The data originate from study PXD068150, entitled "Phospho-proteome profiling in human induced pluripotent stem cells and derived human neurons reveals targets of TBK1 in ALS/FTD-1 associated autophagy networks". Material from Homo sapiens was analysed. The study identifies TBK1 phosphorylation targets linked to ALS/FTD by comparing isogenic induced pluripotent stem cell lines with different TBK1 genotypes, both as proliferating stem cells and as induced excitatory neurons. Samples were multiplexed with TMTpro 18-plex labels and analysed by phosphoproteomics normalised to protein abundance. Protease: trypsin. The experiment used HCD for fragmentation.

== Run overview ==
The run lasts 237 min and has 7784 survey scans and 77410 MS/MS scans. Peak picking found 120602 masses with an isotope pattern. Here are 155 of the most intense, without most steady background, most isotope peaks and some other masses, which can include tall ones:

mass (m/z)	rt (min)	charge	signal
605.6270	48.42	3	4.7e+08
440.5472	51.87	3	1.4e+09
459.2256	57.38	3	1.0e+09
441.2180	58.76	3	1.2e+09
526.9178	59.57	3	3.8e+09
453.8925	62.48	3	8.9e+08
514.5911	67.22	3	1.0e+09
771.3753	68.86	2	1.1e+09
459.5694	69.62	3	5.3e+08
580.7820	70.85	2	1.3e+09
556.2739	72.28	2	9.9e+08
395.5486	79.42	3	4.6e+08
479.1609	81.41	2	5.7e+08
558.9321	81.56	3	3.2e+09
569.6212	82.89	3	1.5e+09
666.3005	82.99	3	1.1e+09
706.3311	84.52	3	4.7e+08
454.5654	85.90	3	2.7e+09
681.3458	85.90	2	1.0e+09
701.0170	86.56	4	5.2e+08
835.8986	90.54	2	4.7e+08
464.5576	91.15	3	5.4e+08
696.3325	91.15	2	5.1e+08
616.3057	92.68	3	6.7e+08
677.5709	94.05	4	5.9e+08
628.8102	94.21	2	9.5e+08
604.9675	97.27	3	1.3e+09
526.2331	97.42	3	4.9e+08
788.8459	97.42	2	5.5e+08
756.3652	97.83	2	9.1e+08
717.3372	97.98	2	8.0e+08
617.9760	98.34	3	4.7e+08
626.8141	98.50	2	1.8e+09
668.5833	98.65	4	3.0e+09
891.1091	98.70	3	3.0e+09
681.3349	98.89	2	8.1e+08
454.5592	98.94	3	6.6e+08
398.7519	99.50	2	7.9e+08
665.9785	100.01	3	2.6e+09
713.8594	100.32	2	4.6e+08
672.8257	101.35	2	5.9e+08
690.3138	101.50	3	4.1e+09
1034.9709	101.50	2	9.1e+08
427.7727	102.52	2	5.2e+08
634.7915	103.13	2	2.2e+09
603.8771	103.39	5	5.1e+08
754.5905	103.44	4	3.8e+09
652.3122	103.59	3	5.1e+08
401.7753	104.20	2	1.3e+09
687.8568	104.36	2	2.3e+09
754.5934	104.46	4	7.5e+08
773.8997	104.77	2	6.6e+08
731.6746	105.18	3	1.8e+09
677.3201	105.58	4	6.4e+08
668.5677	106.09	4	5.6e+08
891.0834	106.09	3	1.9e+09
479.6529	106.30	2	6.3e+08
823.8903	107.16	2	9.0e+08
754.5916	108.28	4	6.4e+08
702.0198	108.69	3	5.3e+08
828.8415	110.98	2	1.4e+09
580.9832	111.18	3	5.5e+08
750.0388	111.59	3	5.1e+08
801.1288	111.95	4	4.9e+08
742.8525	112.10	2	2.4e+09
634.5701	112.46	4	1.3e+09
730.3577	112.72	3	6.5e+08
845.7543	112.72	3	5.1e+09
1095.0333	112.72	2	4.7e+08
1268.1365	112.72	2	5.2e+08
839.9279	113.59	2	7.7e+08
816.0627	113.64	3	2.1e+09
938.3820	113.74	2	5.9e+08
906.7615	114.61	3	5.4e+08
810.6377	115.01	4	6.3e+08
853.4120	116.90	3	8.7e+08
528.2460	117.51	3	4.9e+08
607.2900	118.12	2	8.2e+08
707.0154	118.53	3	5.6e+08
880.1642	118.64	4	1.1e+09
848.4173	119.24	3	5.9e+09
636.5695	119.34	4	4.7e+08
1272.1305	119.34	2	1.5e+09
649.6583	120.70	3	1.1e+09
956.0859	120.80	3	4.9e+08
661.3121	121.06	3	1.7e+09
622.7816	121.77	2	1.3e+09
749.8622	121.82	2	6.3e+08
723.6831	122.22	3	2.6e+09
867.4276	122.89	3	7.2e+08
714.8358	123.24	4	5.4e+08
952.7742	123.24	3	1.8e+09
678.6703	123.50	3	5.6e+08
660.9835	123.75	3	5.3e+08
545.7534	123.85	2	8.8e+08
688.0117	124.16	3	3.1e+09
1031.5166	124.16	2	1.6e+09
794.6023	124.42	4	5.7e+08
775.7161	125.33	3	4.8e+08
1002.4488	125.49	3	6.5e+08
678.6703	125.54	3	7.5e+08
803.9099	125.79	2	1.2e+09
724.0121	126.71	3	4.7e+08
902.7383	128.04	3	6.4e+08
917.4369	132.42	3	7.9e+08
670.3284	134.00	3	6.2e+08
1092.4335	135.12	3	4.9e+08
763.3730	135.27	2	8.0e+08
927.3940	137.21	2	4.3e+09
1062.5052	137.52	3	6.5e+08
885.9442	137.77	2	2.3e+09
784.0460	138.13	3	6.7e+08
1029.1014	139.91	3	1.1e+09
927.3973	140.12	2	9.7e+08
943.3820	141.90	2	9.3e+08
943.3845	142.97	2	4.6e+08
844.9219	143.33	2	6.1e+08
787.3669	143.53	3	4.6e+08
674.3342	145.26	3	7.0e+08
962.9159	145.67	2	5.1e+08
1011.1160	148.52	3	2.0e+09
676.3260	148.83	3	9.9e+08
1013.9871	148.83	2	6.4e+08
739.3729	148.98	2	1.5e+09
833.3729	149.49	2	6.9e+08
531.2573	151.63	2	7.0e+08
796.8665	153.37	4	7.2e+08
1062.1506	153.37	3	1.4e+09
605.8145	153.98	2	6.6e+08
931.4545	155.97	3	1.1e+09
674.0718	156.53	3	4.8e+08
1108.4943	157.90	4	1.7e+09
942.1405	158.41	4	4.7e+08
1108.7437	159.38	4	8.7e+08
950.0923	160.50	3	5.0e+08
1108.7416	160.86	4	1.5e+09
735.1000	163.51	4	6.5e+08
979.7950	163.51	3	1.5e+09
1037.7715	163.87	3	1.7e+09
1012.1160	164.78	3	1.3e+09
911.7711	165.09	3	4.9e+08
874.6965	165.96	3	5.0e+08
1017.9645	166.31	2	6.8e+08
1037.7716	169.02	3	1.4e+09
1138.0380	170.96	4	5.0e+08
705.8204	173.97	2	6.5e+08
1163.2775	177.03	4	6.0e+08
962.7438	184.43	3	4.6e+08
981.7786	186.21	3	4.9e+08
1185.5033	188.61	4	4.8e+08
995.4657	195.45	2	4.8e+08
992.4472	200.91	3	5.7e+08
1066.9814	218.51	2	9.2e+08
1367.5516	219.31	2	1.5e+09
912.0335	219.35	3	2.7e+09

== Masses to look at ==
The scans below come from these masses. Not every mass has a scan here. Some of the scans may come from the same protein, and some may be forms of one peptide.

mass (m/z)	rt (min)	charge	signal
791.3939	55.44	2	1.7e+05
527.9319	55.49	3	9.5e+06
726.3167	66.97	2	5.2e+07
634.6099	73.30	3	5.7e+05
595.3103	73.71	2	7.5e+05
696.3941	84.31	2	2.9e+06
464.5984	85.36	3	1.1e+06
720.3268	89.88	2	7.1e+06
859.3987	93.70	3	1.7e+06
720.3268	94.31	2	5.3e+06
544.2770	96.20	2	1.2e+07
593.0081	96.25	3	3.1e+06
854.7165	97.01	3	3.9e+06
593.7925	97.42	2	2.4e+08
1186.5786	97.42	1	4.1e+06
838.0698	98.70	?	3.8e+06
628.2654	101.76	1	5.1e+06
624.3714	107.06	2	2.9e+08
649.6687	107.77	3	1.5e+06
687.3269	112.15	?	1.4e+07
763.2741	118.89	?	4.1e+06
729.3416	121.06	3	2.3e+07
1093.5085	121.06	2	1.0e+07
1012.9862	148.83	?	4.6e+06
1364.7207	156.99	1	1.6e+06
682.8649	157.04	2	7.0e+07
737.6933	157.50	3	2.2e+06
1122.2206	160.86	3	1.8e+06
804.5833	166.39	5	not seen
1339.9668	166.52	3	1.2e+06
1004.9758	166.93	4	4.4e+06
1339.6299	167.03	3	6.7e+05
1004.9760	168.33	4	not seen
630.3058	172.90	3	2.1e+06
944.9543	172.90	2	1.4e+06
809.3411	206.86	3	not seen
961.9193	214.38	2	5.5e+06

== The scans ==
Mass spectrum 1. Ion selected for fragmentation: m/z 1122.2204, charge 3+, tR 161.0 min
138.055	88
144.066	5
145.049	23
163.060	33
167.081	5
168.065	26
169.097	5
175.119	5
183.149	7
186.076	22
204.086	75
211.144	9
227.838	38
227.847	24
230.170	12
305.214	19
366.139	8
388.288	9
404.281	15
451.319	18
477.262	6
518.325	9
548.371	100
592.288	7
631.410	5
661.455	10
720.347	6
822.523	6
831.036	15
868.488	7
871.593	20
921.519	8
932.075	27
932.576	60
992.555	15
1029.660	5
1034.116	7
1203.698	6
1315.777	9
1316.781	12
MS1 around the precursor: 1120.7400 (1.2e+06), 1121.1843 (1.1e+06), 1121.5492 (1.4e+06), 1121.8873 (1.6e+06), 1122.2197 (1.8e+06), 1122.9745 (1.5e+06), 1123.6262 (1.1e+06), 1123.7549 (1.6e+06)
Fragment annotation: no ion series assigned
Ranked matches: no reliable match

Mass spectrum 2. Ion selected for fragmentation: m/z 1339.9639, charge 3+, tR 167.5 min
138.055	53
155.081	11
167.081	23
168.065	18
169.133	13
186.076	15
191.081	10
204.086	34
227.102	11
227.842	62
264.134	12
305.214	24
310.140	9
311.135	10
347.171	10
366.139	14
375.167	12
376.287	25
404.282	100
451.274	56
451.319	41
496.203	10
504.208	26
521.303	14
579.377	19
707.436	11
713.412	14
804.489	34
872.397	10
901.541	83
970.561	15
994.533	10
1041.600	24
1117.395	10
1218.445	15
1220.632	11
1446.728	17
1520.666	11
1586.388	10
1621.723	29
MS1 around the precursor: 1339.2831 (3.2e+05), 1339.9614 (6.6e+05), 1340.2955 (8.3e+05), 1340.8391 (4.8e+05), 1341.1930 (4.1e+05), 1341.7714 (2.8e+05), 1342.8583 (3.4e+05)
Fragment annotation: internal PG at 155.081; tag ion at 305.214; internal PPD at 310.140; a1 at 376.287; b1 at 404.282; y5^2 at 451.274; y1 at 451.319; internal PPDGE at 496.203; y7-H3PO4^2 at 521.303; y2 at 579.377; y3 at 707.436; b4 at 713.412; y4 at 804.489; y5 at 901.541; y6-H3PO4 at 970.561; y7-H3PO4 at 1041.600; b11 at 1520.666; b12 at 1621.723
Ranked matches:
1. (+304.21)-VPPDGESM(+15.99)EEETPGSSVESLDASVQAS(+79.97)PPQQK(+304.21) picked at isotope +1 (highly likely, 85%)
Source protein: Isoform 2 of Myomegalin (PDE4DIP, Q5VU43-2) (or a close relative)

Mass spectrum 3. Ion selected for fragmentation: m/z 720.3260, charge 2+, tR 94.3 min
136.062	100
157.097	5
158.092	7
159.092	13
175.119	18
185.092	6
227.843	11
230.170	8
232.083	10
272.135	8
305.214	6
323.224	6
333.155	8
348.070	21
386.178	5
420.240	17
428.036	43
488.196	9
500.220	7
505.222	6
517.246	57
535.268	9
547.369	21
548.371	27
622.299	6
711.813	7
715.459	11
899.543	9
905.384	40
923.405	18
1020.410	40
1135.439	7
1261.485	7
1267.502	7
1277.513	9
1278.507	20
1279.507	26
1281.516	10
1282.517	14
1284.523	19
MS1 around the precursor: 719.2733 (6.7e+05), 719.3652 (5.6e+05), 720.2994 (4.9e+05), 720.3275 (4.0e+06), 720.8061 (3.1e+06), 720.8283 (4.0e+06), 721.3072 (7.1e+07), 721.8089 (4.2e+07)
Fragment annotation: y1-NH3 at 158.092; W immonium at 159.092; y1 at 175.119; y2-NH3 at 272.135; tag ion at 305.214; y3-NH3 at 386.178; b1 at 420.240; y4-NH3 at 500.220; y4 at 517.246; b2 at 535.268; b3 at 622.299; parent-NH3^2 at 711.813; y7 at 905.384; b5 at 923.405; y8 at 1020.410
Ranked matches:
1. (+304.21)-N(+0.98)DSWDNNNR (almost certain, 99%)
Source protein: Trinucleotide repeat-containing gene 6B protein (TNRC6B, Q9UPQ9)

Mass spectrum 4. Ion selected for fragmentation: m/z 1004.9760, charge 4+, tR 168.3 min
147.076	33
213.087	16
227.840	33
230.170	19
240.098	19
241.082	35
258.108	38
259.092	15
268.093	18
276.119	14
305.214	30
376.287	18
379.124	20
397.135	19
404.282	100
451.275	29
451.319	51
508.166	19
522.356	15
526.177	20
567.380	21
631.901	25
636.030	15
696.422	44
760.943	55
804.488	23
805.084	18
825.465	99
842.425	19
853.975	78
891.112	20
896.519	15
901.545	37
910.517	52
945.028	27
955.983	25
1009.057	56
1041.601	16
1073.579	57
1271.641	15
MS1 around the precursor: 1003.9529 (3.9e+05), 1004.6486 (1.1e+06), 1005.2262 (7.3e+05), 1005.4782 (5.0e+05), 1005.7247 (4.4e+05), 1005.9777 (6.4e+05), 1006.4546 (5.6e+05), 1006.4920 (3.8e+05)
Fragment annotation: tag ion at 305.214; a1 at 376.287; b1 at 404.282; y5^2 at 451.275; y1 at 451.319; y4 at 804.488; y5 at 901.545; y7-H3PO4 at 1041.601
Ranked matches:
1. (+304.21)-VPPDGESM(+15.99)EEETPGSSVESLDASVQAS(+79.97)PPQQK(+304.21) (about even, 55%)
Source protein: Isoform 2 of Myomegalin (PDE4DIP, Q5VU43-2) (or a close relative), if the peptide is right

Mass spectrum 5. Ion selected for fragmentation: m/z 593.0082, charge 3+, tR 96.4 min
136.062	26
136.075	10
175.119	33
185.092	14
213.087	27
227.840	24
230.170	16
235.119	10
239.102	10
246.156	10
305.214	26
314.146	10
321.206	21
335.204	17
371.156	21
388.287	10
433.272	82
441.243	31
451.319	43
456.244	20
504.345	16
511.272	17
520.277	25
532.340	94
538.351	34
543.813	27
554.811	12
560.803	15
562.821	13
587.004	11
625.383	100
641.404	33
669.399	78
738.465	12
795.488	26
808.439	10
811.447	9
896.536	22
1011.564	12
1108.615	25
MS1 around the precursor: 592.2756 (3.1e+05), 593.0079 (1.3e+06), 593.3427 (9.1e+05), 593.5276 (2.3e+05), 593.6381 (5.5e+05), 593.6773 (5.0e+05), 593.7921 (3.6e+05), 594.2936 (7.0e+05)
Fragment annotation: internal PD-CO at 185.092; internal PD at 213.087; internal HP at 235.119; tag ion at 305.214; b3^2 at 335.204; internal PDTG at 371.156; b1 at 433.272; b5^2 at 441.243; y1 at 451.319; a2 at 504.345; b7-H2O^2 at 511.272; b7^2 at 520.277; b2 at 532.340; y2 at 538.351; y8^2 at 554.811; parent-H2O^3 at 587.004; y3 at 625.383; a3 at 641.404; b3 at 669.399; y4 at 738.465; y5 at 795.488; y6 at 896.536; y7 at 1011.564; y8 at 1108.615
Ranked matches:
1. (+304.21)-QVHPDTGISSK(+304.21) (almost certain, 99%)
Source protein: Histone H2B type 1-D (H2BC5, P58876) (or a close relative)

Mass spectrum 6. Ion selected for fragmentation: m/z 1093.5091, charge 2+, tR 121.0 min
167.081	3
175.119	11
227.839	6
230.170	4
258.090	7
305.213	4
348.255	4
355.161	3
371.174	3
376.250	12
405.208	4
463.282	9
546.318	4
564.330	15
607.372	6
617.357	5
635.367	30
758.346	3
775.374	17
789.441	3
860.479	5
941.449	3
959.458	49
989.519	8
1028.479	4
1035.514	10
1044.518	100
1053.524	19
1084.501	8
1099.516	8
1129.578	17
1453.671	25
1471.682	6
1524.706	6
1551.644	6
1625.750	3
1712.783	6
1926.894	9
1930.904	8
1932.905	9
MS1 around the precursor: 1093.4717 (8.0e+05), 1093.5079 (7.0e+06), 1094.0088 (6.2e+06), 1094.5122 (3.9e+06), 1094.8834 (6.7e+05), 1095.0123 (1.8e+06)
Fragment annotation: y1 at 175.119; internal PC(+57.02) at 258.090; tag ion at 305.213; a1 at 348.255; internal PGAE at 355.161; internal PC(+57.02)I at 371.174; b1 at 376.250; y3 at 405.208; b2 at 463.282; b3-H2O at 546.318; b3 at 564.330; a4 at 607.372; b4-H2O at 617.357; b4 at 635.367; y6-NH3 at 758.346; y6 at 775.374; b6 at 789.441; b7 at 860.479; y8-H2O at 941.449; y8 at 959.458; b8 at 989.519; y9-H3PO4 at 1028.479; parent-H3PO4^2 at 1044.518; parent-H2O^2 at 1084.501; y10-H3PO4 at 1099.516; b10-H3PO4 at 1129.578; y14-H3PO4 at 1453.671; y15-H3PO4 at 1524.706; y14 at 1551.644; y16-H3PO4 at 1625.750; y17-H3PO4 at 1712.783
Ranked matches:
1. (+304.21)-ASTAPGAEAS(+79.97)PSPC(+57.02)ITER (almost certain, 98%)
Source protein: ADP-ribosylation factor-like protein 6-interacting protein 4 (ARL6IP4, Q66PJ3)

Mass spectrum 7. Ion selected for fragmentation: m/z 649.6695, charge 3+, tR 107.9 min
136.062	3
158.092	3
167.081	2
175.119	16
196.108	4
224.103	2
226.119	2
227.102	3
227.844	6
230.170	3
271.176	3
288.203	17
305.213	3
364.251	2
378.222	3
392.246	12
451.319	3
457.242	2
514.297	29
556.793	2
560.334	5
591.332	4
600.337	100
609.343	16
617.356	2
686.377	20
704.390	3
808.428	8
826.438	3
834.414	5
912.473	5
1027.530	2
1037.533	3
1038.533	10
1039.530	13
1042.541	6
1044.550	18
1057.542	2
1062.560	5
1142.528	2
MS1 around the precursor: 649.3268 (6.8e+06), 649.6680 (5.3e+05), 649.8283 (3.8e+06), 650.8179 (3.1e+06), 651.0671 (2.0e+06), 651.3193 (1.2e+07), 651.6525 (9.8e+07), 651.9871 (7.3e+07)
Fragment annotation: y1-NH3 at 158.092; y1 at 175.119; tag ion at 305.213; y11^2 at 556.793; b5 at 834.414
Ranked matches:
1. (+304.21)-LEDGDIEEAPGAGGRR picked at isotope +1 (about even, 60%)
Source protein: FH1/FH2 domain-containing protein 1 (FHOD1, Q9Y613), if the peptide is right

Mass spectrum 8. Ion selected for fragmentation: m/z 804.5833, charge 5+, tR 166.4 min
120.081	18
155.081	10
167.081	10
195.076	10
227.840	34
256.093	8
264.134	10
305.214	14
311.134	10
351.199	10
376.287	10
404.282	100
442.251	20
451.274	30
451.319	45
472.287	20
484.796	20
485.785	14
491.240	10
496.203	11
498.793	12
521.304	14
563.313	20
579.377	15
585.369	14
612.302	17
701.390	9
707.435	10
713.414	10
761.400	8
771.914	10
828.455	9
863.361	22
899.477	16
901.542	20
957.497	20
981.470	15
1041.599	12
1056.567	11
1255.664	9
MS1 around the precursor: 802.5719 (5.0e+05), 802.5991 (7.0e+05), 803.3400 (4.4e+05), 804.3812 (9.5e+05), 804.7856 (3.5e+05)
Fragment annotation: internal PG at 155.081; tag ion at 305.214; a1 at 376.287; b1 at 404.282; y5^2 at 451.274; y1 at 451.319; y6-H3PO4^2 at 485.785; internal PPDGE at 496.203; y7-H3PO4^2 at 521.304; y2 at 579.377; y3 at 707.435; b4 at 713.414; b6 at 899.477; y5 at 901.542; y7-H3PO4 at 1041.599
Ranked matches:
1. (+304.21)-VPPDGESM(+15.99)EEETPGSSVESLDASVQAS(+79.97)PPQQK(+304.21) picked at isotope +2 (highly likely, 90%)
Source protein: Isoform 2 of Myomegalin (PDE4DIP, Q5VU43-2) (or a close relative)

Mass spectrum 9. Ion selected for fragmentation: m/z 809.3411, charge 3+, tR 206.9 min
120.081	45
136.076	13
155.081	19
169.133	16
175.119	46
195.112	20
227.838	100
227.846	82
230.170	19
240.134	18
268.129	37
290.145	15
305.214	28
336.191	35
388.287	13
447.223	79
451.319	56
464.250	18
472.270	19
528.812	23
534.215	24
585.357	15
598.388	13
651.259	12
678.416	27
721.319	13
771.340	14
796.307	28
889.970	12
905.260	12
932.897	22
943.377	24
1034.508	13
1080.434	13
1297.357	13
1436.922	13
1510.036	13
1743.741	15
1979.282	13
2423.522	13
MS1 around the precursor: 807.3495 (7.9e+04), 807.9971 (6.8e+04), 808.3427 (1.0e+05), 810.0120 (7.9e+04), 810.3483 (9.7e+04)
Fragment annotation: no ion series assigned
Ranked matches: no confident match

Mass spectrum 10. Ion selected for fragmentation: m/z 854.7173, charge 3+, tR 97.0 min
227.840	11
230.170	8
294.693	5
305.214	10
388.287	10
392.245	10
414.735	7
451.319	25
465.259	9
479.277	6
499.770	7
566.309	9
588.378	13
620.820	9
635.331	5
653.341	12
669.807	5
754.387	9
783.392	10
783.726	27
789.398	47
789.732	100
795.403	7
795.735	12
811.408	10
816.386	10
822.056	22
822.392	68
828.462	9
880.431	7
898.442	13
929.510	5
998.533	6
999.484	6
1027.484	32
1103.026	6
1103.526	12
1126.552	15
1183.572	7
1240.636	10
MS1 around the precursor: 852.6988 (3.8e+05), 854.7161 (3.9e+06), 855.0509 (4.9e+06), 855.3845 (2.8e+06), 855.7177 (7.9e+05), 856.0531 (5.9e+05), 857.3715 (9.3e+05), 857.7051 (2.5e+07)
Fragment annotation: y2^2 at 294.693; tag ion at 305.214; b1 at 392.245; y5-H3PO4^2 at 414.735; y1 at 451.319; y6-H3PO4^2 at 465.259; b2 at 479.277; b3 at 566.309; y2 at 588.378; b4-H2O at 635.331; b4 at 653.341; y10-H3PO4^2 at 669.807; b5 at 754.387; b6 at 811.408; parent-H3PO4^3 at 822.056; y5-H3PO4 at 828.462; b7-H2O at 880.431; b7 at 898.442; y6-H3PO4 at 929.510; a8 at 999.484; b8 at 1027.484; b9 at 1126.552; b10 at 1183.572
Ranked matches:
1. (+304.21)-SSSSTGSEVGGQS(+79.97)TGS(+79.97)NHK(+304.21) (highly likely, 95%)
Source protein: Trinucleotide repeat-containing gene 6B protein (TNRC6B, Q9UPQ9)

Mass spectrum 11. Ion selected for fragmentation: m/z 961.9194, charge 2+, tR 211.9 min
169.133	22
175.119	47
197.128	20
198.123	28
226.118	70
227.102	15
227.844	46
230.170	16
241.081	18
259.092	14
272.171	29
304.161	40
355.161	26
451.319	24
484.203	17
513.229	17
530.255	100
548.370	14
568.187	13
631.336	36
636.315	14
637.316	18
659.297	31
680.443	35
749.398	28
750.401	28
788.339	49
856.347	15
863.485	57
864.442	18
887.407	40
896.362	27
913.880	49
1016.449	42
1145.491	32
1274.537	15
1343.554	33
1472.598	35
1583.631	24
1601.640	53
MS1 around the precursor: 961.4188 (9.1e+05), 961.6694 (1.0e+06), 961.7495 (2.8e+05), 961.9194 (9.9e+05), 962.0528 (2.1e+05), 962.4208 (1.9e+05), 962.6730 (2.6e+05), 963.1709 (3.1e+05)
Fragment annotation: no ion series assigned
Ranked matches: not identified

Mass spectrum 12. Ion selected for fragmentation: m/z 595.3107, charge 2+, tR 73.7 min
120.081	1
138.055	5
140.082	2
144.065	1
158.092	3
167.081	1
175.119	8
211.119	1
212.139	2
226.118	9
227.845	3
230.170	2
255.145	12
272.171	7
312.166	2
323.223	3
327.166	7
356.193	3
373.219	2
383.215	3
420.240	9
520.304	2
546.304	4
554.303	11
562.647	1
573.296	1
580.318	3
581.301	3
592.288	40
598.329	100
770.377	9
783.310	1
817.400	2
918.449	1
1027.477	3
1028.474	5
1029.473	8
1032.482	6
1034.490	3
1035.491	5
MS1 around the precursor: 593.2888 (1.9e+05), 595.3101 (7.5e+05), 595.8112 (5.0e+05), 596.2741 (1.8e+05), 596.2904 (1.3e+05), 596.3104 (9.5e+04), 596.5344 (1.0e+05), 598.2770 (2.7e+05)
Fragment annotation: y1-NH3 at 158.092; y1 at 175.119; y2-NH3 at 255.145; y2 at 272.171; y3-NH3 at 312.166; b1 at 420.240; y8 at 770.377; b7 at 918.449
Ranked matches:
1. (+304.21)-DSPAEGGPR (about even, 55%)
Source protein: Putative E3 ubiquitin-protein ligase UNKL (UNKL, Q9H9P5), if the peptide is right

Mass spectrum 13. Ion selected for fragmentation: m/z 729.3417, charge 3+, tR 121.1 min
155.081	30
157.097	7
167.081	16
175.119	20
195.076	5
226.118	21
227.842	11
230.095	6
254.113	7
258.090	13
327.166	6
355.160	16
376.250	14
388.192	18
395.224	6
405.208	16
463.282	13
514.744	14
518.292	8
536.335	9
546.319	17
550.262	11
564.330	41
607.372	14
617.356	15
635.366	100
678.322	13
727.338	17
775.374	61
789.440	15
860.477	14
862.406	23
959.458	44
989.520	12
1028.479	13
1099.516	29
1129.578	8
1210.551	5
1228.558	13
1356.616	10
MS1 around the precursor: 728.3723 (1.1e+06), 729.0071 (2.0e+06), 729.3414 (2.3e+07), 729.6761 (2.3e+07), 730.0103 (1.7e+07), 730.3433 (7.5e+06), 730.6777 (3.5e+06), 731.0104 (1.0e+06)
The same neutral mass as scan 6, in a different charge state and at about the same time. Recurring here: that scan's b4, b6, b7, b8, y1, y3, y6 and y8.
Fragment annotation: internal PG at 155.081; y1 at 175.119; internal APG at 226.118; internal PC(+57.02)-CO at 230.095; internal PC(+57.02) at 258.090; internal TAPG at 327.166; internal PGAE at 355.160; b1 at 376.250; y6^2 at 388.192; y3 at 405.208; b2 at 463.282; y9-H3PO4^2 at 514.744; y4 at 518.292; a3 at 536.335; b3-H2O at 546.319; y10-H3PO4^2 at 550.262; b3 at 564.330; a4 at 607.372; b4-H2O at 617.356; b4 at 635.366; y5 at 678.322; y14-H3PO4^2 at 727.338; y6 at 775.374; b6 at 789.440; b7 at 860.477; y7 at 862.406; y8 at 959.458; b8 at 989.520; y9-H3PO4 at 1028.479; y10-H3PO4 at 1099.516; b10-H3PO4 at 1129.578; y11-H3PO4 at 1228.558; y13-H3PO4 at 1356.616
Ranked matches:
1. (+304.21)-ASTAPGAEAS(+79.97)PSPC(+57.02)ITER (almost certain, 99%)
Source protein: ADP-ribosylation factor-like protein 6-interacting protein 4 (ARL6IP4, Q66PJ3)

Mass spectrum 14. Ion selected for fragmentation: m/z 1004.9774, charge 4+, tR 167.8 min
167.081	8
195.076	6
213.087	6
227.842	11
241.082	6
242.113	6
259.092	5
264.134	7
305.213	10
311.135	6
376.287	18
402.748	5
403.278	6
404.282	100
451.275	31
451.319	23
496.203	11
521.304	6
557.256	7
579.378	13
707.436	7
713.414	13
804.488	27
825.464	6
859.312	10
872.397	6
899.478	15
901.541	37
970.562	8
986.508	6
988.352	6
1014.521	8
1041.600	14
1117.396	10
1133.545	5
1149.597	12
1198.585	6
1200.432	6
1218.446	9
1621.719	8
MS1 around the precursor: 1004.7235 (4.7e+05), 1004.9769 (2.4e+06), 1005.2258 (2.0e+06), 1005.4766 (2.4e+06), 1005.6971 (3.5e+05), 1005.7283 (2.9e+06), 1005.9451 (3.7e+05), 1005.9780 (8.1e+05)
Fragment annotation: internal PD at 213.087; internal EE-H2O at 241.082; internal PGS at 242.113; internal EE at 259.092; tag ion at 305.213; a1 at 376.287; y4^2 at 402.748; b1 at 404.282; y5^2 at 451.275; y1 at 451.319; internal PPDGE at 496.203; y7-H3PO4^2 at 521.304; internal PGSSVE at 557.256; y2 at 579.378; y3 at 707.436; b4 at 713.414; y4 at 804.488; b6 at 899.478; y5 at 901.541; y6-H3PO4 at 970.562; b7 at 986.508; y7-H3PO4 at 1041.600; b8 at 1133.545; y20-H3PO4^2 at 1149.597; y20^2 at 1198.585; b12 at 1621.719
Ranked matches:
1. (+304.21)-VPPDGESM(+15.99)EEETPGSSVESLDASVQAS(+79.97)PPQQK(+304.21) (highly likely, 90%)
Source protein: Isoform 2 of Myomegalin (PDE4DIP, Q5VU43-2) (or a close relative)

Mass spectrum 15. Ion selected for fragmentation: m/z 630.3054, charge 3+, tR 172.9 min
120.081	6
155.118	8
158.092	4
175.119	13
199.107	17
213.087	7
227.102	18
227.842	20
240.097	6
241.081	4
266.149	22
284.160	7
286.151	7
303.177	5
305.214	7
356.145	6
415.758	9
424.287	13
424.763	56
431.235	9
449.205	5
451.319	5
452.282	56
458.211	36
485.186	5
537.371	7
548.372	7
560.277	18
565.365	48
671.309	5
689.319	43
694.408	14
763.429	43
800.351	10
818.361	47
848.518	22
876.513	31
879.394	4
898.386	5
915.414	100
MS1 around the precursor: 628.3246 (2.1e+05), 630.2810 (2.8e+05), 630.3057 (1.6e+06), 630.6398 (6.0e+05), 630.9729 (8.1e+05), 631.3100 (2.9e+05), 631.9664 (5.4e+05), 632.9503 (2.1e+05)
Fragment annotation: F immonium at 120.081; y1-NH3 at 158.092; y1 at 175.119; internal PE-CO at 199.107; internal PE at 227.102; y2-NH3 at 286.151; y2 at 303.177; tag ion at 305.214; internal PEE at 356.145; a1 at 424.287; y3 at 431.235; y7-H2O^2 at 449.205; b1 at 452.282; y7^2 at 458.211; internal PEEE at 485.186; a2 at 537.371; y4 at 560.277; b2 at 565.365; y5-H2O at 671.309; y5 at 689.319; b3 at 694.408; b4-H3PO4 at 763.429; y6-H2O at 800.351; y6 at 818.361; b5-H3PO4 at 876.513; y7-NH3 at 898.386; y7 at 915.414
Ranked matches:
1. (+304.21)-FLES(+79.97)LPEEEQQR (almost certain, 99%)
Source protein: Nucleolar transcription factor 1 (UBTF, P17480)

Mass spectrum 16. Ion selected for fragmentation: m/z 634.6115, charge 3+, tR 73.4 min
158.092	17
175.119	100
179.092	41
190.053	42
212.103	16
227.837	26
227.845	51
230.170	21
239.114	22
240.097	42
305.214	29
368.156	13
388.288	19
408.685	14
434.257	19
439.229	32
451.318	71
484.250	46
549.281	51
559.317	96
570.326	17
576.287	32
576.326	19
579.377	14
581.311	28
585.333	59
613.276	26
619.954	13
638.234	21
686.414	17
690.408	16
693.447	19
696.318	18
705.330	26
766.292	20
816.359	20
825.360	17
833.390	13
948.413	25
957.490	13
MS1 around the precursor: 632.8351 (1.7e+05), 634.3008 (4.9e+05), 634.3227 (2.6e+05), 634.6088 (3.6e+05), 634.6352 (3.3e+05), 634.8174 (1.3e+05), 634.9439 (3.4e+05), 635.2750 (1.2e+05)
Fragment annotation: y1-NH3 at 158.092; y1 at 175.119; tag ion at 305.214; internal EHT at 368.156; y6-NH3^2 at 408.685; b1 at 434.257; y3 at 439.229; b2 at 549.281; y4 at 576.287; parent-CH4SO^3 at 613.276; b3 at 696.318; y5 at 705.330; y6-NH3 at 816.359; b4 at 825.360; y6 at 833.390; y7 at 948.413
Ranked matches:
1. (+304.21)-EDM(+15.99)EEDQEHTYR (almost certain, 99%)
Source protein: Transmembrane 9 superfamily member 4 (TM9SF4, Q92544)

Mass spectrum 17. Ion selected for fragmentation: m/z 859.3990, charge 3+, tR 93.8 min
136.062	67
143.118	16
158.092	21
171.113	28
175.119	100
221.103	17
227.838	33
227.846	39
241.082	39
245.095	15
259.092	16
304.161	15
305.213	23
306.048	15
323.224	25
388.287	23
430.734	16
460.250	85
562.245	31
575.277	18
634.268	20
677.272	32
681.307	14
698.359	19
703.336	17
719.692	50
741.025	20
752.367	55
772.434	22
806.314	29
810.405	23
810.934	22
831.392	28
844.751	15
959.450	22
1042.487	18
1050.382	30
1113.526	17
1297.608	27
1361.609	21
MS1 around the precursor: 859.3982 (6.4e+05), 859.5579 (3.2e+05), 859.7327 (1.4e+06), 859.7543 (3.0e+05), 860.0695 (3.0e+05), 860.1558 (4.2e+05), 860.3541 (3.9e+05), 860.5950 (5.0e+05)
Fragment annotation: no ion series assigned
Ranked matches: unidentified

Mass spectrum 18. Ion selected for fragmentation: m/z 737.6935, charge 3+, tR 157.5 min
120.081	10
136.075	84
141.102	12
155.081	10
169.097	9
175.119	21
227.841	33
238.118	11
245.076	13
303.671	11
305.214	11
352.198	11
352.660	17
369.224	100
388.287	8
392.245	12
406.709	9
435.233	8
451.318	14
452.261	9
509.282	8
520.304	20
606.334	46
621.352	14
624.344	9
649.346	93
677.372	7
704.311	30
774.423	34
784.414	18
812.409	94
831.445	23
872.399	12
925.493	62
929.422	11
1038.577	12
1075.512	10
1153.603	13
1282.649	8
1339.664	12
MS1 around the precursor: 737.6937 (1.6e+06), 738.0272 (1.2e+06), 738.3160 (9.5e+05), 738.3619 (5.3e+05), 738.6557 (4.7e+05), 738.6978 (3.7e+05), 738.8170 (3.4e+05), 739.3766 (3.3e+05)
Fragment annotation: Y immonium at 136.075; internal PA-CO at 141.102; internal GP at 155.081; internal PA at 169.097; y1 at 175.119; internal DE at 245.076; y6-H3PO4^2 at 303.671; tag ion at 305.214; y3-NH3 at 352.198; y6^2 at 352.660; y3 at 369.224; b1 at 392.245; y4-H3PO4 at 452.261; y5-H3PO4 at 509.282; b2 at 520.304; y6-H3PO4 at 606.334; a3 at 621.352; b3 at 649.346; y7-H3PO4 at 677.372; y6 at 704.311; y8-H3PO4 at 774.423; a4 at 784.414; b4 at 812.409; y9-H3PO4 at 831.445; y8 at 872.399; b5 at 925.493; y9 at 929.422; b6 at 1038.577; y11-H3PO4 at 1075.512; b7 at 1153.603; b8 at 1282.649; b9 at 1339.664
Ranked matches:
1. (+304.21)-SQEYLLDEGPAPGT(+79.97)PPR (almost certain, 99%)
Source protein: Caskin-1 (CASKIN1, Q8WXD9)

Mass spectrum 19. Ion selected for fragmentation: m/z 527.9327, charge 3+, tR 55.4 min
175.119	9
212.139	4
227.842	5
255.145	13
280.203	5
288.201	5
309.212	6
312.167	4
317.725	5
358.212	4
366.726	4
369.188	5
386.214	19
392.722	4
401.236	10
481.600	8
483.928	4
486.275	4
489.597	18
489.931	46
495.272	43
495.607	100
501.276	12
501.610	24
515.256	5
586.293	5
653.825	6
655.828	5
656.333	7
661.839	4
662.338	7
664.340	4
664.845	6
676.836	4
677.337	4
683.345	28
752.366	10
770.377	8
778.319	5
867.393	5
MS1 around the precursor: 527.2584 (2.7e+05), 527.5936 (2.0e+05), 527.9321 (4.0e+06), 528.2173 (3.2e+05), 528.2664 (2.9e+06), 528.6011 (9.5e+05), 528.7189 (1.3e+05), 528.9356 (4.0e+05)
Fragment annotation: y1 at 175.119; y2-NH3 at 255.145; b2^2 at 309.212; y3-NH3 at 312.167; b3-NH3^2 at 358.212; b3^2 at 366.726; y4-NH3 at 369.188; y4 at 386.214; b4-H3PO4^2 at 401.236; parent-H3PO4^3 at 495.272; y5 at 515.256; y6 at 586.293; y7 at 683.345; y8-H3PO4 at 752.366; y9-H3PO4 at 867.393
Ranked matches:
1. (+304.21)-RRDS(+79.97)PAEGGPR (almost certain, 99%)
Source protein: Putative E3 ubiquitin-protein ligase UNKL (UNKL, Q9H9P5)

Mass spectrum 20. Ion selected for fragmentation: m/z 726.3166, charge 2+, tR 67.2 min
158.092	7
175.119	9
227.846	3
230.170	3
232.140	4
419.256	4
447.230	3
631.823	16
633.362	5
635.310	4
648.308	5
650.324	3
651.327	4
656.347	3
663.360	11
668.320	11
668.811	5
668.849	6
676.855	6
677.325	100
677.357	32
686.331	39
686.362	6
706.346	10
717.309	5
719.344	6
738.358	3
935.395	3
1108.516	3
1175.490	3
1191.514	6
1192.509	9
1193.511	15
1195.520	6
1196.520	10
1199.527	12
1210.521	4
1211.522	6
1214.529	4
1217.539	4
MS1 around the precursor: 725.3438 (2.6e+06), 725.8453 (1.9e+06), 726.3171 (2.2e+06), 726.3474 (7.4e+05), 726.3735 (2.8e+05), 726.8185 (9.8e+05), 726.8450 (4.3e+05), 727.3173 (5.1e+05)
Fragment annotation: y1-NH3 at 158.092; y1 at 175.119; y2 at 232.140; b1 at 419.256; y4 at 447.230; y6 at 635.310; b3-H3PO4 at 648.308; parent-H3PO4^2 at 677.325; y7 at 706.346; parent-H2O^2 at 717.309; b4-H3PO4 at 719.344; y9-H3PO4 at 935.395
Ranked matches:
1. (+304.21)-NC(+57.02)S(+79.97)ASTSQGR (almost certain, 99%)
Source protein: ADP-ribosylation factor-like protein 6-interacting protein 4 (ARL6IP4, Q66PJ3)

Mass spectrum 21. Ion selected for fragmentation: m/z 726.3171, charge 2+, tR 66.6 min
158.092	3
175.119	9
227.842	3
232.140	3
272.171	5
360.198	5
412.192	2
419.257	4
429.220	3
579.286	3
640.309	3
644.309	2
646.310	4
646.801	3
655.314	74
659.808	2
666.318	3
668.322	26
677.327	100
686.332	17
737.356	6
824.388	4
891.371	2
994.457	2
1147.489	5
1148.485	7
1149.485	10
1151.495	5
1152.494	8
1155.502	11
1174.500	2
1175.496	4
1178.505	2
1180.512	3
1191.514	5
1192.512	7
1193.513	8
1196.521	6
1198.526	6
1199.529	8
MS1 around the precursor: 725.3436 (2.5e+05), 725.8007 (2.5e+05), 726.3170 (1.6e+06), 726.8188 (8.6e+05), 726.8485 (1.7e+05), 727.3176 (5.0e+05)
The same precursor as scan 20. A modification may sit on another residue here, which would move the fragments between the two sites. The peaks in common include scan 20's b1, y1 and y2.
Fragment annotation: y1-NH3 at 158.092; y1 at 175.119; y2 at 232.140; y3 at 360.198; b1 at 419.257; y4-H3PO4 at 429.220; b2 at 579.286; b3 at 666.318; parent-H3PO4^2 at 677.327; b4 at 737.356; b5 at 824.388; b7-H3PO4 at 994.457
Ranked matches:
1. (+304.21)-NC(+57.02)SASTS(+79.97)QGR (highly likely, 90%)
2. (+304.21)-NC(+57.02)SAST(+79.97)SQGR (less likely, 5%)
Too few site-determining ions to place the modification firmly.
Source protein: ADP-ribosylation factor-like protein 6-interacting protein 4 (ARL6IP4, Q66PJ3)

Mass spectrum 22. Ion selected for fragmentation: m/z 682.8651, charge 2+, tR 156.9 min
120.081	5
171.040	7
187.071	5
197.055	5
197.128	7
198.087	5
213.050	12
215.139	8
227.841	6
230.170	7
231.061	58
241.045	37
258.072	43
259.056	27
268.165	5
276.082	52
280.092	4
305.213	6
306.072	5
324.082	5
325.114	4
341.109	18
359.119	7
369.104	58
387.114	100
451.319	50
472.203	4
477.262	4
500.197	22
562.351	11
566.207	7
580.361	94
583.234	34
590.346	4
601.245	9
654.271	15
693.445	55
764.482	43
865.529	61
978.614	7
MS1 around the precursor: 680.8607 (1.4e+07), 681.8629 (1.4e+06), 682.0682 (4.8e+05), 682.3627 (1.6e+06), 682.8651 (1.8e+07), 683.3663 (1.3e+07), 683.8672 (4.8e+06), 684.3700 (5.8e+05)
Fragment annotation: tag ion at 305.213; y1 at 451.319; y2-H2O at 562.351; y2 at 580.361; b6-H2O at 654.271; y3 at 693.445
Ranked matches:
1. (+42.01)-SQEGVELEK(+304.21) (highly likely, 90%)
Source protein: Shiftless antiviral inhibitor of ribosomal frameshifting protein (SHFL, Q9NUL5)

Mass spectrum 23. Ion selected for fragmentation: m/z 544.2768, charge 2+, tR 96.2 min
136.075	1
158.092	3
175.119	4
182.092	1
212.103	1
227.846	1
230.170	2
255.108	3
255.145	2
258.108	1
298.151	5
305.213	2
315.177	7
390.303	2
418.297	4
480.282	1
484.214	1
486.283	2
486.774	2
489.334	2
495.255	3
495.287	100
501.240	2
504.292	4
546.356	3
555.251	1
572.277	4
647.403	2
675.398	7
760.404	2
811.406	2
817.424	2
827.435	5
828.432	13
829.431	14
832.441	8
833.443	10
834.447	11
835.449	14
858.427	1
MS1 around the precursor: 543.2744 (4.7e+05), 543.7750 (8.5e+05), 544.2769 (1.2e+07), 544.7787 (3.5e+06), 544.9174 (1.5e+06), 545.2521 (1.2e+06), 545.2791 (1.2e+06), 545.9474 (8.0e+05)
Fragment annotation: y1-NH3 at 158.092; y1 at 175.119; internal AGE at 258.108; tag ion at 305.213; y3-H3PO4 at 315.177; a1 at 390.303; b1 at 418.297; b2 at 489.334; parent-H3PO4^2 at 495.287; y5-H3PO4 at 501.240; b3 at 546.356; y6-H3PO4 at 572.277; a4 at 647.403; b4 at 675.398
Ranked matches:
1. (+304.21)-IAGEAS(+79.97)R (almost certain, 98%)
Source protein: Histone H2B type 1-D (H2BC5, P58876) (or a close relative)

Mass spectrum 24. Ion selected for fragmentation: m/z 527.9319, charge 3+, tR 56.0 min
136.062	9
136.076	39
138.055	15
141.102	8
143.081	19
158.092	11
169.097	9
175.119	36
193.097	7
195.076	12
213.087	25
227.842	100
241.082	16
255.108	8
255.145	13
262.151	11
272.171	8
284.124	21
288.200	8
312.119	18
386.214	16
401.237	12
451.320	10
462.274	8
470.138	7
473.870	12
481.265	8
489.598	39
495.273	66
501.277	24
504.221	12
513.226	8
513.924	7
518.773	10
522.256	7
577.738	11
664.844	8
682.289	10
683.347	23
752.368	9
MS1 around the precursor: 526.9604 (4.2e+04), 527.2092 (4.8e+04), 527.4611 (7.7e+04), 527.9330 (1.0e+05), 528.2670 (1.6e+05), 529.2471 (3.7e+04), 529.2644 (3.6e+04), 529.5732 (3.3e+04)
The same precursor as scan 19. Recurring here: scan 19's y1, y4 and y7.
Fragment annotation: y1-NH3 at 158.092; y1 at 175.119; y2-NH3 at 255.145; y2 at 272.171; y4 at 386.214; b4-H3PO4^2 at 401.237; parent-H3PO4^3 at 495.273; parent-NH3^3 at 522.256; y7 at 683.347; y8-H3PO4 at 752.368
Ranked matches:
1. (+304.21)-RRDS(+79.97)PAEGGPR (almost certain, 99%)
Source protein: Putative E3 ubiquitin-protein ligase UNKL (UNKL, Q9H9P5)

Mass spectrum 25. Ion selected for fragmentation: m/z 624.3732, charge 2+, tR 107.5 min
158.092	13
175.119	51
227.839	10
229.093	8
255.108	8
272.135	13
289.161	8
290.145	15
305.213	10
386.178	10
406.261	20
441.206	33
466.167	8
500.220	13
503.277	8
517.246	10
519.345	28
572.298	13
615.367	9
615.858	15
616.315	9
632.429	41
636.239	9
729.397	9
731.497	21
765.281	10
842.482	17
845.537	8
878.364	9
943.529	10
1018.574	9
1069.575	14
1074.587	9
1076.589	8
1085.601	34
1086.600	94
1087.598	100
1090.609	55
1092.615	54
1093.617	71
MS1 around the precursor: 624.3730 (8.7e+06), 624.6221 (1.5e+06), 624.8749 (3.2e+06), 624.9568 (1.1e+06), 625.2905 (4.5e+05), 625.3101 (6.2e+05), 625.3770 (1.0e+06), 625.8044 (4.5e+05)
Fragment annotation: y1-NH3 at 158.092; y1 at 175.119; y2-NH3 at 272.135; y2 at 289.161; tag ion at 305.213; y3-NH3 at 386.178; b1 at 406.261; y4-NH3 at 500.220; y4 at 517.246; b2 at 519.345; parent-H2O^2 at 615.367; parent-NH3^2 at 615.858; y5 at 616.315; b3 at 632.429; y6 at 729.397; b4 at 731.497; y7 at 842.482; b5 at 845.537
Ranked matches:
1. (+304.21)-TLLVNNNR (almost certain, 99%)
Source protein: U2 small nuclear ribonucleoprotein A' (SNRPA1, P09661)

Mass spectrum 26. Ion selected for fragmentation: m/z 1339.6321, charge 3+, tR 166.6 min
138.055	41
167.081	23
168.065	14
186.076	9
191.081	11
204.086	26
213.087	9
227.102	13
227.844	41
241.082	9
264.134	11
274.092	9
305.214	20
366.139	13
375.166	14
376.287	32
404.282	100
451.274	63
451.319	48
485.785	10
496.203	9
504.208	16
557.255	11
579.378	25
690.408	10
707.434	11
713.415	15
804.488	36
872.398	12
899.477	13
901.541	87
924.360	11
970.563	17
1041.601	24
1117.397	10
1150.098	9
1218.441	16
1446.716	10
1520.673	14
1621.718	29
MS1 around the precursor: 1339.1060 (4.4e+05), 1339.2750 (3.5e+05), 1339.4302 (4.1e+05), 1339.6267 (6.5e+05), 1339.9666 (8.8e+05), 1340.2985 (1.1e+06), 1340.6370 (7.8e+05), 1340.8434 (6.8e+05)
The same neutral mass as scan 14, in a different charge state. Recurring here: scan 14's b6, b12, y1, y2, y3, y4, y5 and y5^2.
Fragment annotation: internal PD at 213.087; tag ion at 305.214; a1 at 376.287; b1 at 404.282; y5^2 at 451.274; y1 at 451.319; y6-H3PO4^2 at 485.785; internal PPDGE at 496.203; internal PGSSVE at 557.255; y2 at 579.378; y3-NH3 at 690.408; y3 at 707.434; b4 at 713.415; y4 at 804.488; b6 at 899.477; y5 at 901.541; y6-H3PO4 at 970.563; y7-H3PO4 at 1041.601; b11 at 1520.673; b12 at 1621.718
Ranked matches:
1. (+304.21)-VPPDGESM(+15.99)EEETPGSSVESLDASVQAS(+79.97)PPQQK(+304.21) (highly likely, 90%)
Source protein: Isoform 2 of Myomegalin (PDE4DIP, Q5VU43-2) (or a close relative)

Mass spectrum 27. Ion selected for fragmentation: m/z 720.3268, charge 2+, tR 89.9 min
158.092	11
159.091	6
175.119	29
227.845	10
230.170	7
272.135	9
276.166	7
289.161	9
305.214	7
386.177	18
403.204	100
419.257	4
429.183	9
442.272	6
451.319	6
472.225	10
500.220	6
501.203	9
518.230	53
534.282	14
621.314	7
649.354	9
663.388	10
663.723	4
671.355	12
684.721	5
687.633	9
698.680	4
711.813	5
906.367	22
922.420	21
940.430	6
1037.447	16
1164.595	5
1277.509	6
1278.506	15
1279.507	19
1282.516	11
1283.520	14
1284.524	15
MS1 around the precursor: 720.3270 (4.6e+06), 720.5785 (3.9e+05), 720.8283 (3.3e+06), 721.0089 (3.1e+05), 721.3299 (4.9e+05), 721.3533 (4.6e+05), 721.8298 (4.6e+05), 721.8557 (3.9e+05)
Fragment annotation: y1-NH3 at 158.092; W immonium at 159.091; y1 at 175.119; y2-NH3 at 272.135; y2 at 289.161; tag ion at 305.214; y3-NH3 at 386.177; y3 at 403.204; b1 at 419.257; y4-H2O at 500.220; y4-NH3 at 501.203; y4 at 518.230; b2 at 534.282; b3 at 621.314; parent-NH3^2 at 711.813; y7 at 906.367; b5 at 922.420; b6 at 1037.447
Ranked matches:
1. (+304.21)-NDSWDN(+0.98)NNR (almost certain, 99%)
Source protein: Trinucleotide repeat-containing gene 6B protein (TNRC6B, Q9UPQ9)

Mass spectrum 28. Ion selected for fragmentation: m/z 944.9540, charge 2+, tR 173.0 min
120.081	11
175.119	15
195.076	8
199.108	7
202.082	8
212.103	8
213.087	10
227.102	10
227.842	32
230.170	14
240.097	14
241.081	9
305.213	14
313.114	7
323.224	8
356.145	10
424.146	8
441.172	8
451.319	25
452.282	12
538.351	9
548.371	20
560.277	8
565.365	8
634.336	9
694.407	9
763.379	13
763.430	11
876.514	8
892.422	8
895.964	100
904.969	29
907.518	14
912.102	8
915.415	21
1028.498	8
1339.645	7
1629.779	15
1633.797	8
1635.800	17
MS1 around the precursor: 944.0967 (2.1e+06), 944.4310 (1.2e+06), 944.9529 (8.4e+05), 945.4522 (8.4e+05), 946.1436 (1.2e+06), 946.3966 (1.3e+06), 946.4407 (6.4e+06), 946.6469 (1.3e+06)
The same neutral mass as scan 15, at another charge and at about the same time. Shared peaks include that scan's b1, b2, b3, y1, y4 and y7.
Fragment annotation: F immonium at 120.081; y1 at 175.119; tag ion at 305.213; internal PEE at 356.145; b1 at 452.282; y4 at 560.277; b2 at 565.365; b3 at 694.407; b4-H3PO4 at 763.430; b5-H3PO4 at 876.514; parent-H3PO4^2 at 895.964; y7 at 915.415; y8 at 1028.498; y11-H3PO4 at 1339.645
Ranked matches:
1. (+304.21)-FLES(+79.97)LPEEEQQR (almost certain, 99%)
Source protein: Nucleolar transcription factor 1 (UBTF, P17480)

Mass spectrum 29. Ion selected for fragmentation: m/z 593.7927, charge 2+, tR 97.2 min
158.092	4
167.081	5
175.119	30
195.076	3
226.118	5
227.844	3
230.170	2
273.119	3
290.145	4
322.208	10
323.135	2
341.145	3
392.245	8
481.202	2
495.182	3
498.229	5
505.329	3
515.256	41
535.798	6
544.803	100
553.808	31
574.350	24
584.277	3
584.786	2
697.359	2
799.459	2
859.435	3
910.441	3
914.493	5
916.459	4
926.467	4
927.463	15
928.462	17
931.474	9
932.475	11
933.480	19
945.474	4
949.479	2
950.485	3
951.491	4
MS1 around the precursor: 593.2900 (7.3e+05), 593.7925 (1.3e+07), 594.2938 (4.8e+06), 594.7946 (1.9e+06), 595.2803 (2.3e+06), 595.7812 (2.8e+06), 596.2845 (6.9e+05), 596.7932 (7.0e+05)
Fragment annotation: y1-NH3 at 158.092; y1 at 175.119; internal PQ at 226.118; y2-NH3 at 273.119; y2 at 290.145; internal PQD at 341.145; b1 at 392.245; y4-NH3 at 498.229; b2 at 505.329; y4 at 515.256; parent-H3PO4^2 at 544.803; b3-H3PO4 at 574.350; y5-H3PO4 at 584.277; parent-H2O^2 at 584.786; y6-H3PO4 at 697.359; b5-H3PO4 at 799.459; b6-H3PO4 at 914.493
Ranked matches:
1. (+304.21)-SLS(+79.97)PQDR (almost certain, 99%)
Source protein: Nucleolar transcription factor 1 (UBTF, P17480)

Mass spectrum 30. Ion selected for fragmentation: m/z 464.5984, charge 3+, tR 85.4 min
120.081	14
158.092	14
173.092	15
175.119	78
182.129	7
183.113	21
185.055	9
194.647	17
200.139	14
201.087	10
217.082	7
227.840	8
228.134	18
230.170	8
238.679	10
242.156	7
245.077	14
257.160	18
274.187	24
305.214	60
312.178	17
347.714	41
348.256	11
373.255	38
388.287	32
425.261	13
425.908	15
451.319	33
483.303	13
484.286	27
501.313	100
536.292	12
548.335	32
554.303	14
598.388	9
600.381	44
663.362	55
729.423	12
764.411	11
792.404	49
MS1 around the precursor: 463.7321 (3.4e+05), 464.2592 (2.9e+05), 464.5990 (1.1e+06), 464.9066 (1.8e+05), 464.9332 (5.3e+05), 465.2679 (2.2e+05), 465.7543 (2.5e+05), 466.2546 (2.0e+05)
Fragment annotation: y1-NH3 at 158.092; y1 at 175.119; internal VQ-CO at 200.139; internal DE-CO at 217.082; internal VQ at 228.134; internal DE at 245.077; y2-NH3 at 257.160; y2 at 274.187; tag ion at 305.214; y3 at 373.255; y4-H2O at 483.303; y4-NH3 at 484.286; y4 at 501.313; b2 at 548.335; y5 at 600.381; b3 at 663.362; y6 at 729.423; a4 at 764.411; b4 at 792.404
Ranked matches:
1. K(+304.21)DDEVQVVR (highly likely, 90%)
2. (+304.21)-KDDEVQVVR (less likely, 5%)
Too few site-determining ions to place the modification firmly.
Source protein: Ribosomal protein uL24-like (RPL26L1, Q9UNX3) (or a close relative)

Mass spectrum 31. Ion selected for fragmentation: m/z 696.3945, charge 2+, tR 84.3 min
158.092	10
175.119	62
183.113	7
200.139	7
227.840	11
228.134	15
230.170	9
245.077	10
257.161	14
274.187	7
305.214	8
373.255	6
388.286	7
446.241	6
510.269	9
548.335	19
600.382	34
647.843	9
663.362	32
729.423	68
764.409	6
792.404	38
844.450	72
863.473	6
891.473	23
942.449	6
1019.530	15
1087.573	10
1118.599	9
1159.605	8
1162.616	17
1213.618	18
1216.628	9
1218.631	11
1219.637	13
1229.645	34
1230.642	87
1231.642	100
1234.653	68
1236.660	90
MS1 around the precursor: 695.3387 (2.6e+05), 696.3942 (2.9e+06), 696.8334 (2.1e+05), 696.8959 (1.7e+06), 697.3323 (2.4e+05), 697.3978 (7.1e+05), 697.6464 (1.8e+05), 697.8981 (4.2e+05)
Same neutral mass as scan 30, in a different charge state. A modification may sit on another residue here, which would move the fragments between the two sites. Shared peaks include that scan's b2, b3, b4, y1, y2, y3, y5 and y6.
Fragment annotation: y1-NH3 at 158.092; y1 at 175.119; internal VQ-CO at 200.139; internal VQ at 228.134; internal DE at 245.077; y2-NH3 at 257.161; y2 at 274.187; tag ion at 305.214; y3 at 373.255; b5^2 at 446.241; b6^2 at 510.269; b2 at 548.335; y5 at 600.382; b3 at 663.362; y6 at 729.423; a4 at 764.409; b4 at 792.404; y7 at 844.450; a5 at 863.473; b5 at 891.473; y8-NH3 at 942.449; b6 at 1019.530; b7 at 1118.599
Ranked matches:
1. (+304.21)-KDDEVQVVR (about even, 60%)
2. K(+304.21)DDEVQVVR (less likely, 30%)
Too few site-determining ions to place the modification firmly.
Source protein: Ribosomal protein uL24-like (RPL26L1, Q9UNX3) (or a close relative)

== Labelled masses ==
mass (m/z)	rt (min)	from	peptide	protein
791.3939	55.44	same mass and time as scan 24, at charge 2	(+304.21)-RRDS(+79.97)PAEGGPR	UNKL
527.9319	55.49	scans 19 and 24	(+304.21)-RRDS(+79.97)PAEGGPR	UNKL
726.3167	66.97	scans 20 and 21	(+304.21)-NC(+57.02)S(+79.97)ASTSQGR	ARL6IP4
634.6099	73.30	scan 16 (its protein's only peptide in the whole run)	(+304.21)-EDM(+15.99)EEDQEHTYR	TM9SF4 (rests on one peptide)
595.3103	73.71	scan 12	(+304.21)-DSPAEGGPR (uncertain)	UNKL, if the peptide is right
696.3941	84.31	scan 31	(+304.21)-KDDEVQVVR (site uncertain)	RPL26L1 (or a close relative)
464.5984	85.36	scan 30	K(+304.21)DDEVQVVR (site uncertain)	RPL26L1 (or a close relative)
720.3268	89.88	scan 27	(+304.21)-NDSWDN(+0.98)NNR	TNRC6B
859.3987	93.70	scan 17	unlabelled	-
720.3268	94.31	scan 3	(+304.21)-N(+0.98)DSWDNNNR	TNRC6B
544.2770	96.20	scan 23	(+304.21)-IAGEAS(+79.97)R	H2BC5 (or a close relative)
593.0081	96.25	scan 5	(+304.21)-QVHPDTGISSK(+304.21)	H2BC5 (or a close relative)
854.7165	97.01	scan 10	(+304.21)-SSSSTGSEVGGQS(+79.97)TGS(+79.97)NHK(+304.21)	TNRC6B
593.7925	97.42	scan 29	(+304.21)-SLS(+79.97)PQDR	UBTF
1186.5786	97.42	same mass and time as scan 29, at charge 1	(+304.21)-SLS(+79.97)PQDR	UBTF
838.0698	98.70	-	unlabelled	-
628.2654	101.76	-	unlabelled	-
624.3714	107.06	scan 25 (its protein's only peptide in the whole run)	(+304.21)-TLLVNNNR	SNRPA1 (rests on one peptide)
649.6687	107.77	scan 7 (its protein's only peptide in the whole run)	(+304.21)-LEDGDIEEAPGAGGRR picked at isotope +1 (uncertain)	FHOD1, if the peptide is right (rests on one peptide)
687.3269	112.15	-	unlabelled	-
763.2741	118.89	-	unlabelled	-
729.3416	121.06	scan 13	(+304.21)-ASTAPGAEAS(+79.97)PSPC(+57.02)ITER	ARL6IP4
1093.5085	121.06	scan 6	(+304.21)-ASTAPGAEAS(+79.97)PSPC(+57.02)ITER	ARL6IP4
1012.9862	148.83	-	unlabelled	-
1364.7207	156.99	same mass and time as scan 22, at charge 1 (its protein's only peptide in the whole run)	(+42.01)-SQEGVELEK(+304.21)	SHFL (rests on one peptide)
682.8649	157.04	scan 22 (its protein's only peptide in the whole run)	(+42.01)-SQEGVELEK(+304.21)	SHFL (rests on one peptide)
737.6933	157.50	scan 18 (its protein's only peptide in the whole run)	(+304.21)-SQEYLLDEGPAPGT(+79.97)PPR	CASKIN1 (rests on one peptide)
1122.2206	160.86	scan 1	unlabelled	-
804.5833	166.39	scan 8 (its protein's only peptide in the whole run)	(+304.21)-VPPDGESM(+15.99)EEETPGSSVESLDASVQAS(+79.97)PPQQK(+304.21) picked at isotope +2	PDE4DIP (or a close relative) (rests on one peptide)
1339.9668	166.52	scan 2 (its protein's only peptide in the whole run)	(+304.21)-VPPDGESM(+15.99)EEETPGSSVESLDASVQAS(+79.97)PPQQK(+304.21) picked at isotope +1	PDE4DIP (or a close relative) (rests on one peptide)
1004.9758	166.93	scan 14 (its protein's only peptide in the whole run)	(+304.21)-VPPDGESM(+15.99)EEETPGSSVESLDASVQAS(+79.97)PPQQK(+304.21)	PDE4DIP (or a close relative) (rests on one peptide)
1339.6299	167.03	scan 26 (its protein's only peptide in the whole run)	(+304.21)-VPPDGESM(+15.99)EEETPGSSVESLDASVQAS(+79.97)PPQQK(+304.21)	PDE4DIP (or a close relative) (rests on one peptide)
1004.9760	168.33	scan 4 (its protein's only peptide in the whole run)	(+304.21)-VPPDGESM(+15.99)EEETPGSSVESLDASVQAS(+79.97)PPQQK(+304.21) (uncertain)	PDE4DIP (or a close relative), if the peptide is right (rests on one peptide)
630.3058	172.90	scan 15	(+304.21)-FLES(+79.97)LPEEEQQR	UBTF
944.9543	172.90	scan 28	(+304.21)-FLES(+79.97)LPEEEQQR	UBTF
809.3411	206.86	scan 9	unlabelled	-
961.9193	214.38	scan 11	unlabelled	-

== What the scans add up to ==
- Scans 3, 10 and 27: 2 peptides of Trinucleotide repeat-containing gene 6B protein (TNRC6B, Q9UPQ9). These scans cover residues 470-478 and 561-579 of its 1833 residues.
- Scans 5 and 23: 2 peptides of Histone H2B type 1-D (H2BC5, P58876). These scans cover residues 48-58 and 74-80 of its 126 residues. Each could also come from a close relative.
- Scans 6, 13, 20 and 21: 2 peptides of ADP-ribosylation factor-like protein 6-interacting protein 4 (ARL6IP4, Q66PJ3). These scans cover residues 35-44 and 46-63 of its 237 residues.
- Scans 15, 28 and 29: 2 peptides of Nucleolar transcription factor 1 (UBTF, P17480). These scans cover residues 361-372 and 636-642 of its 764 residues.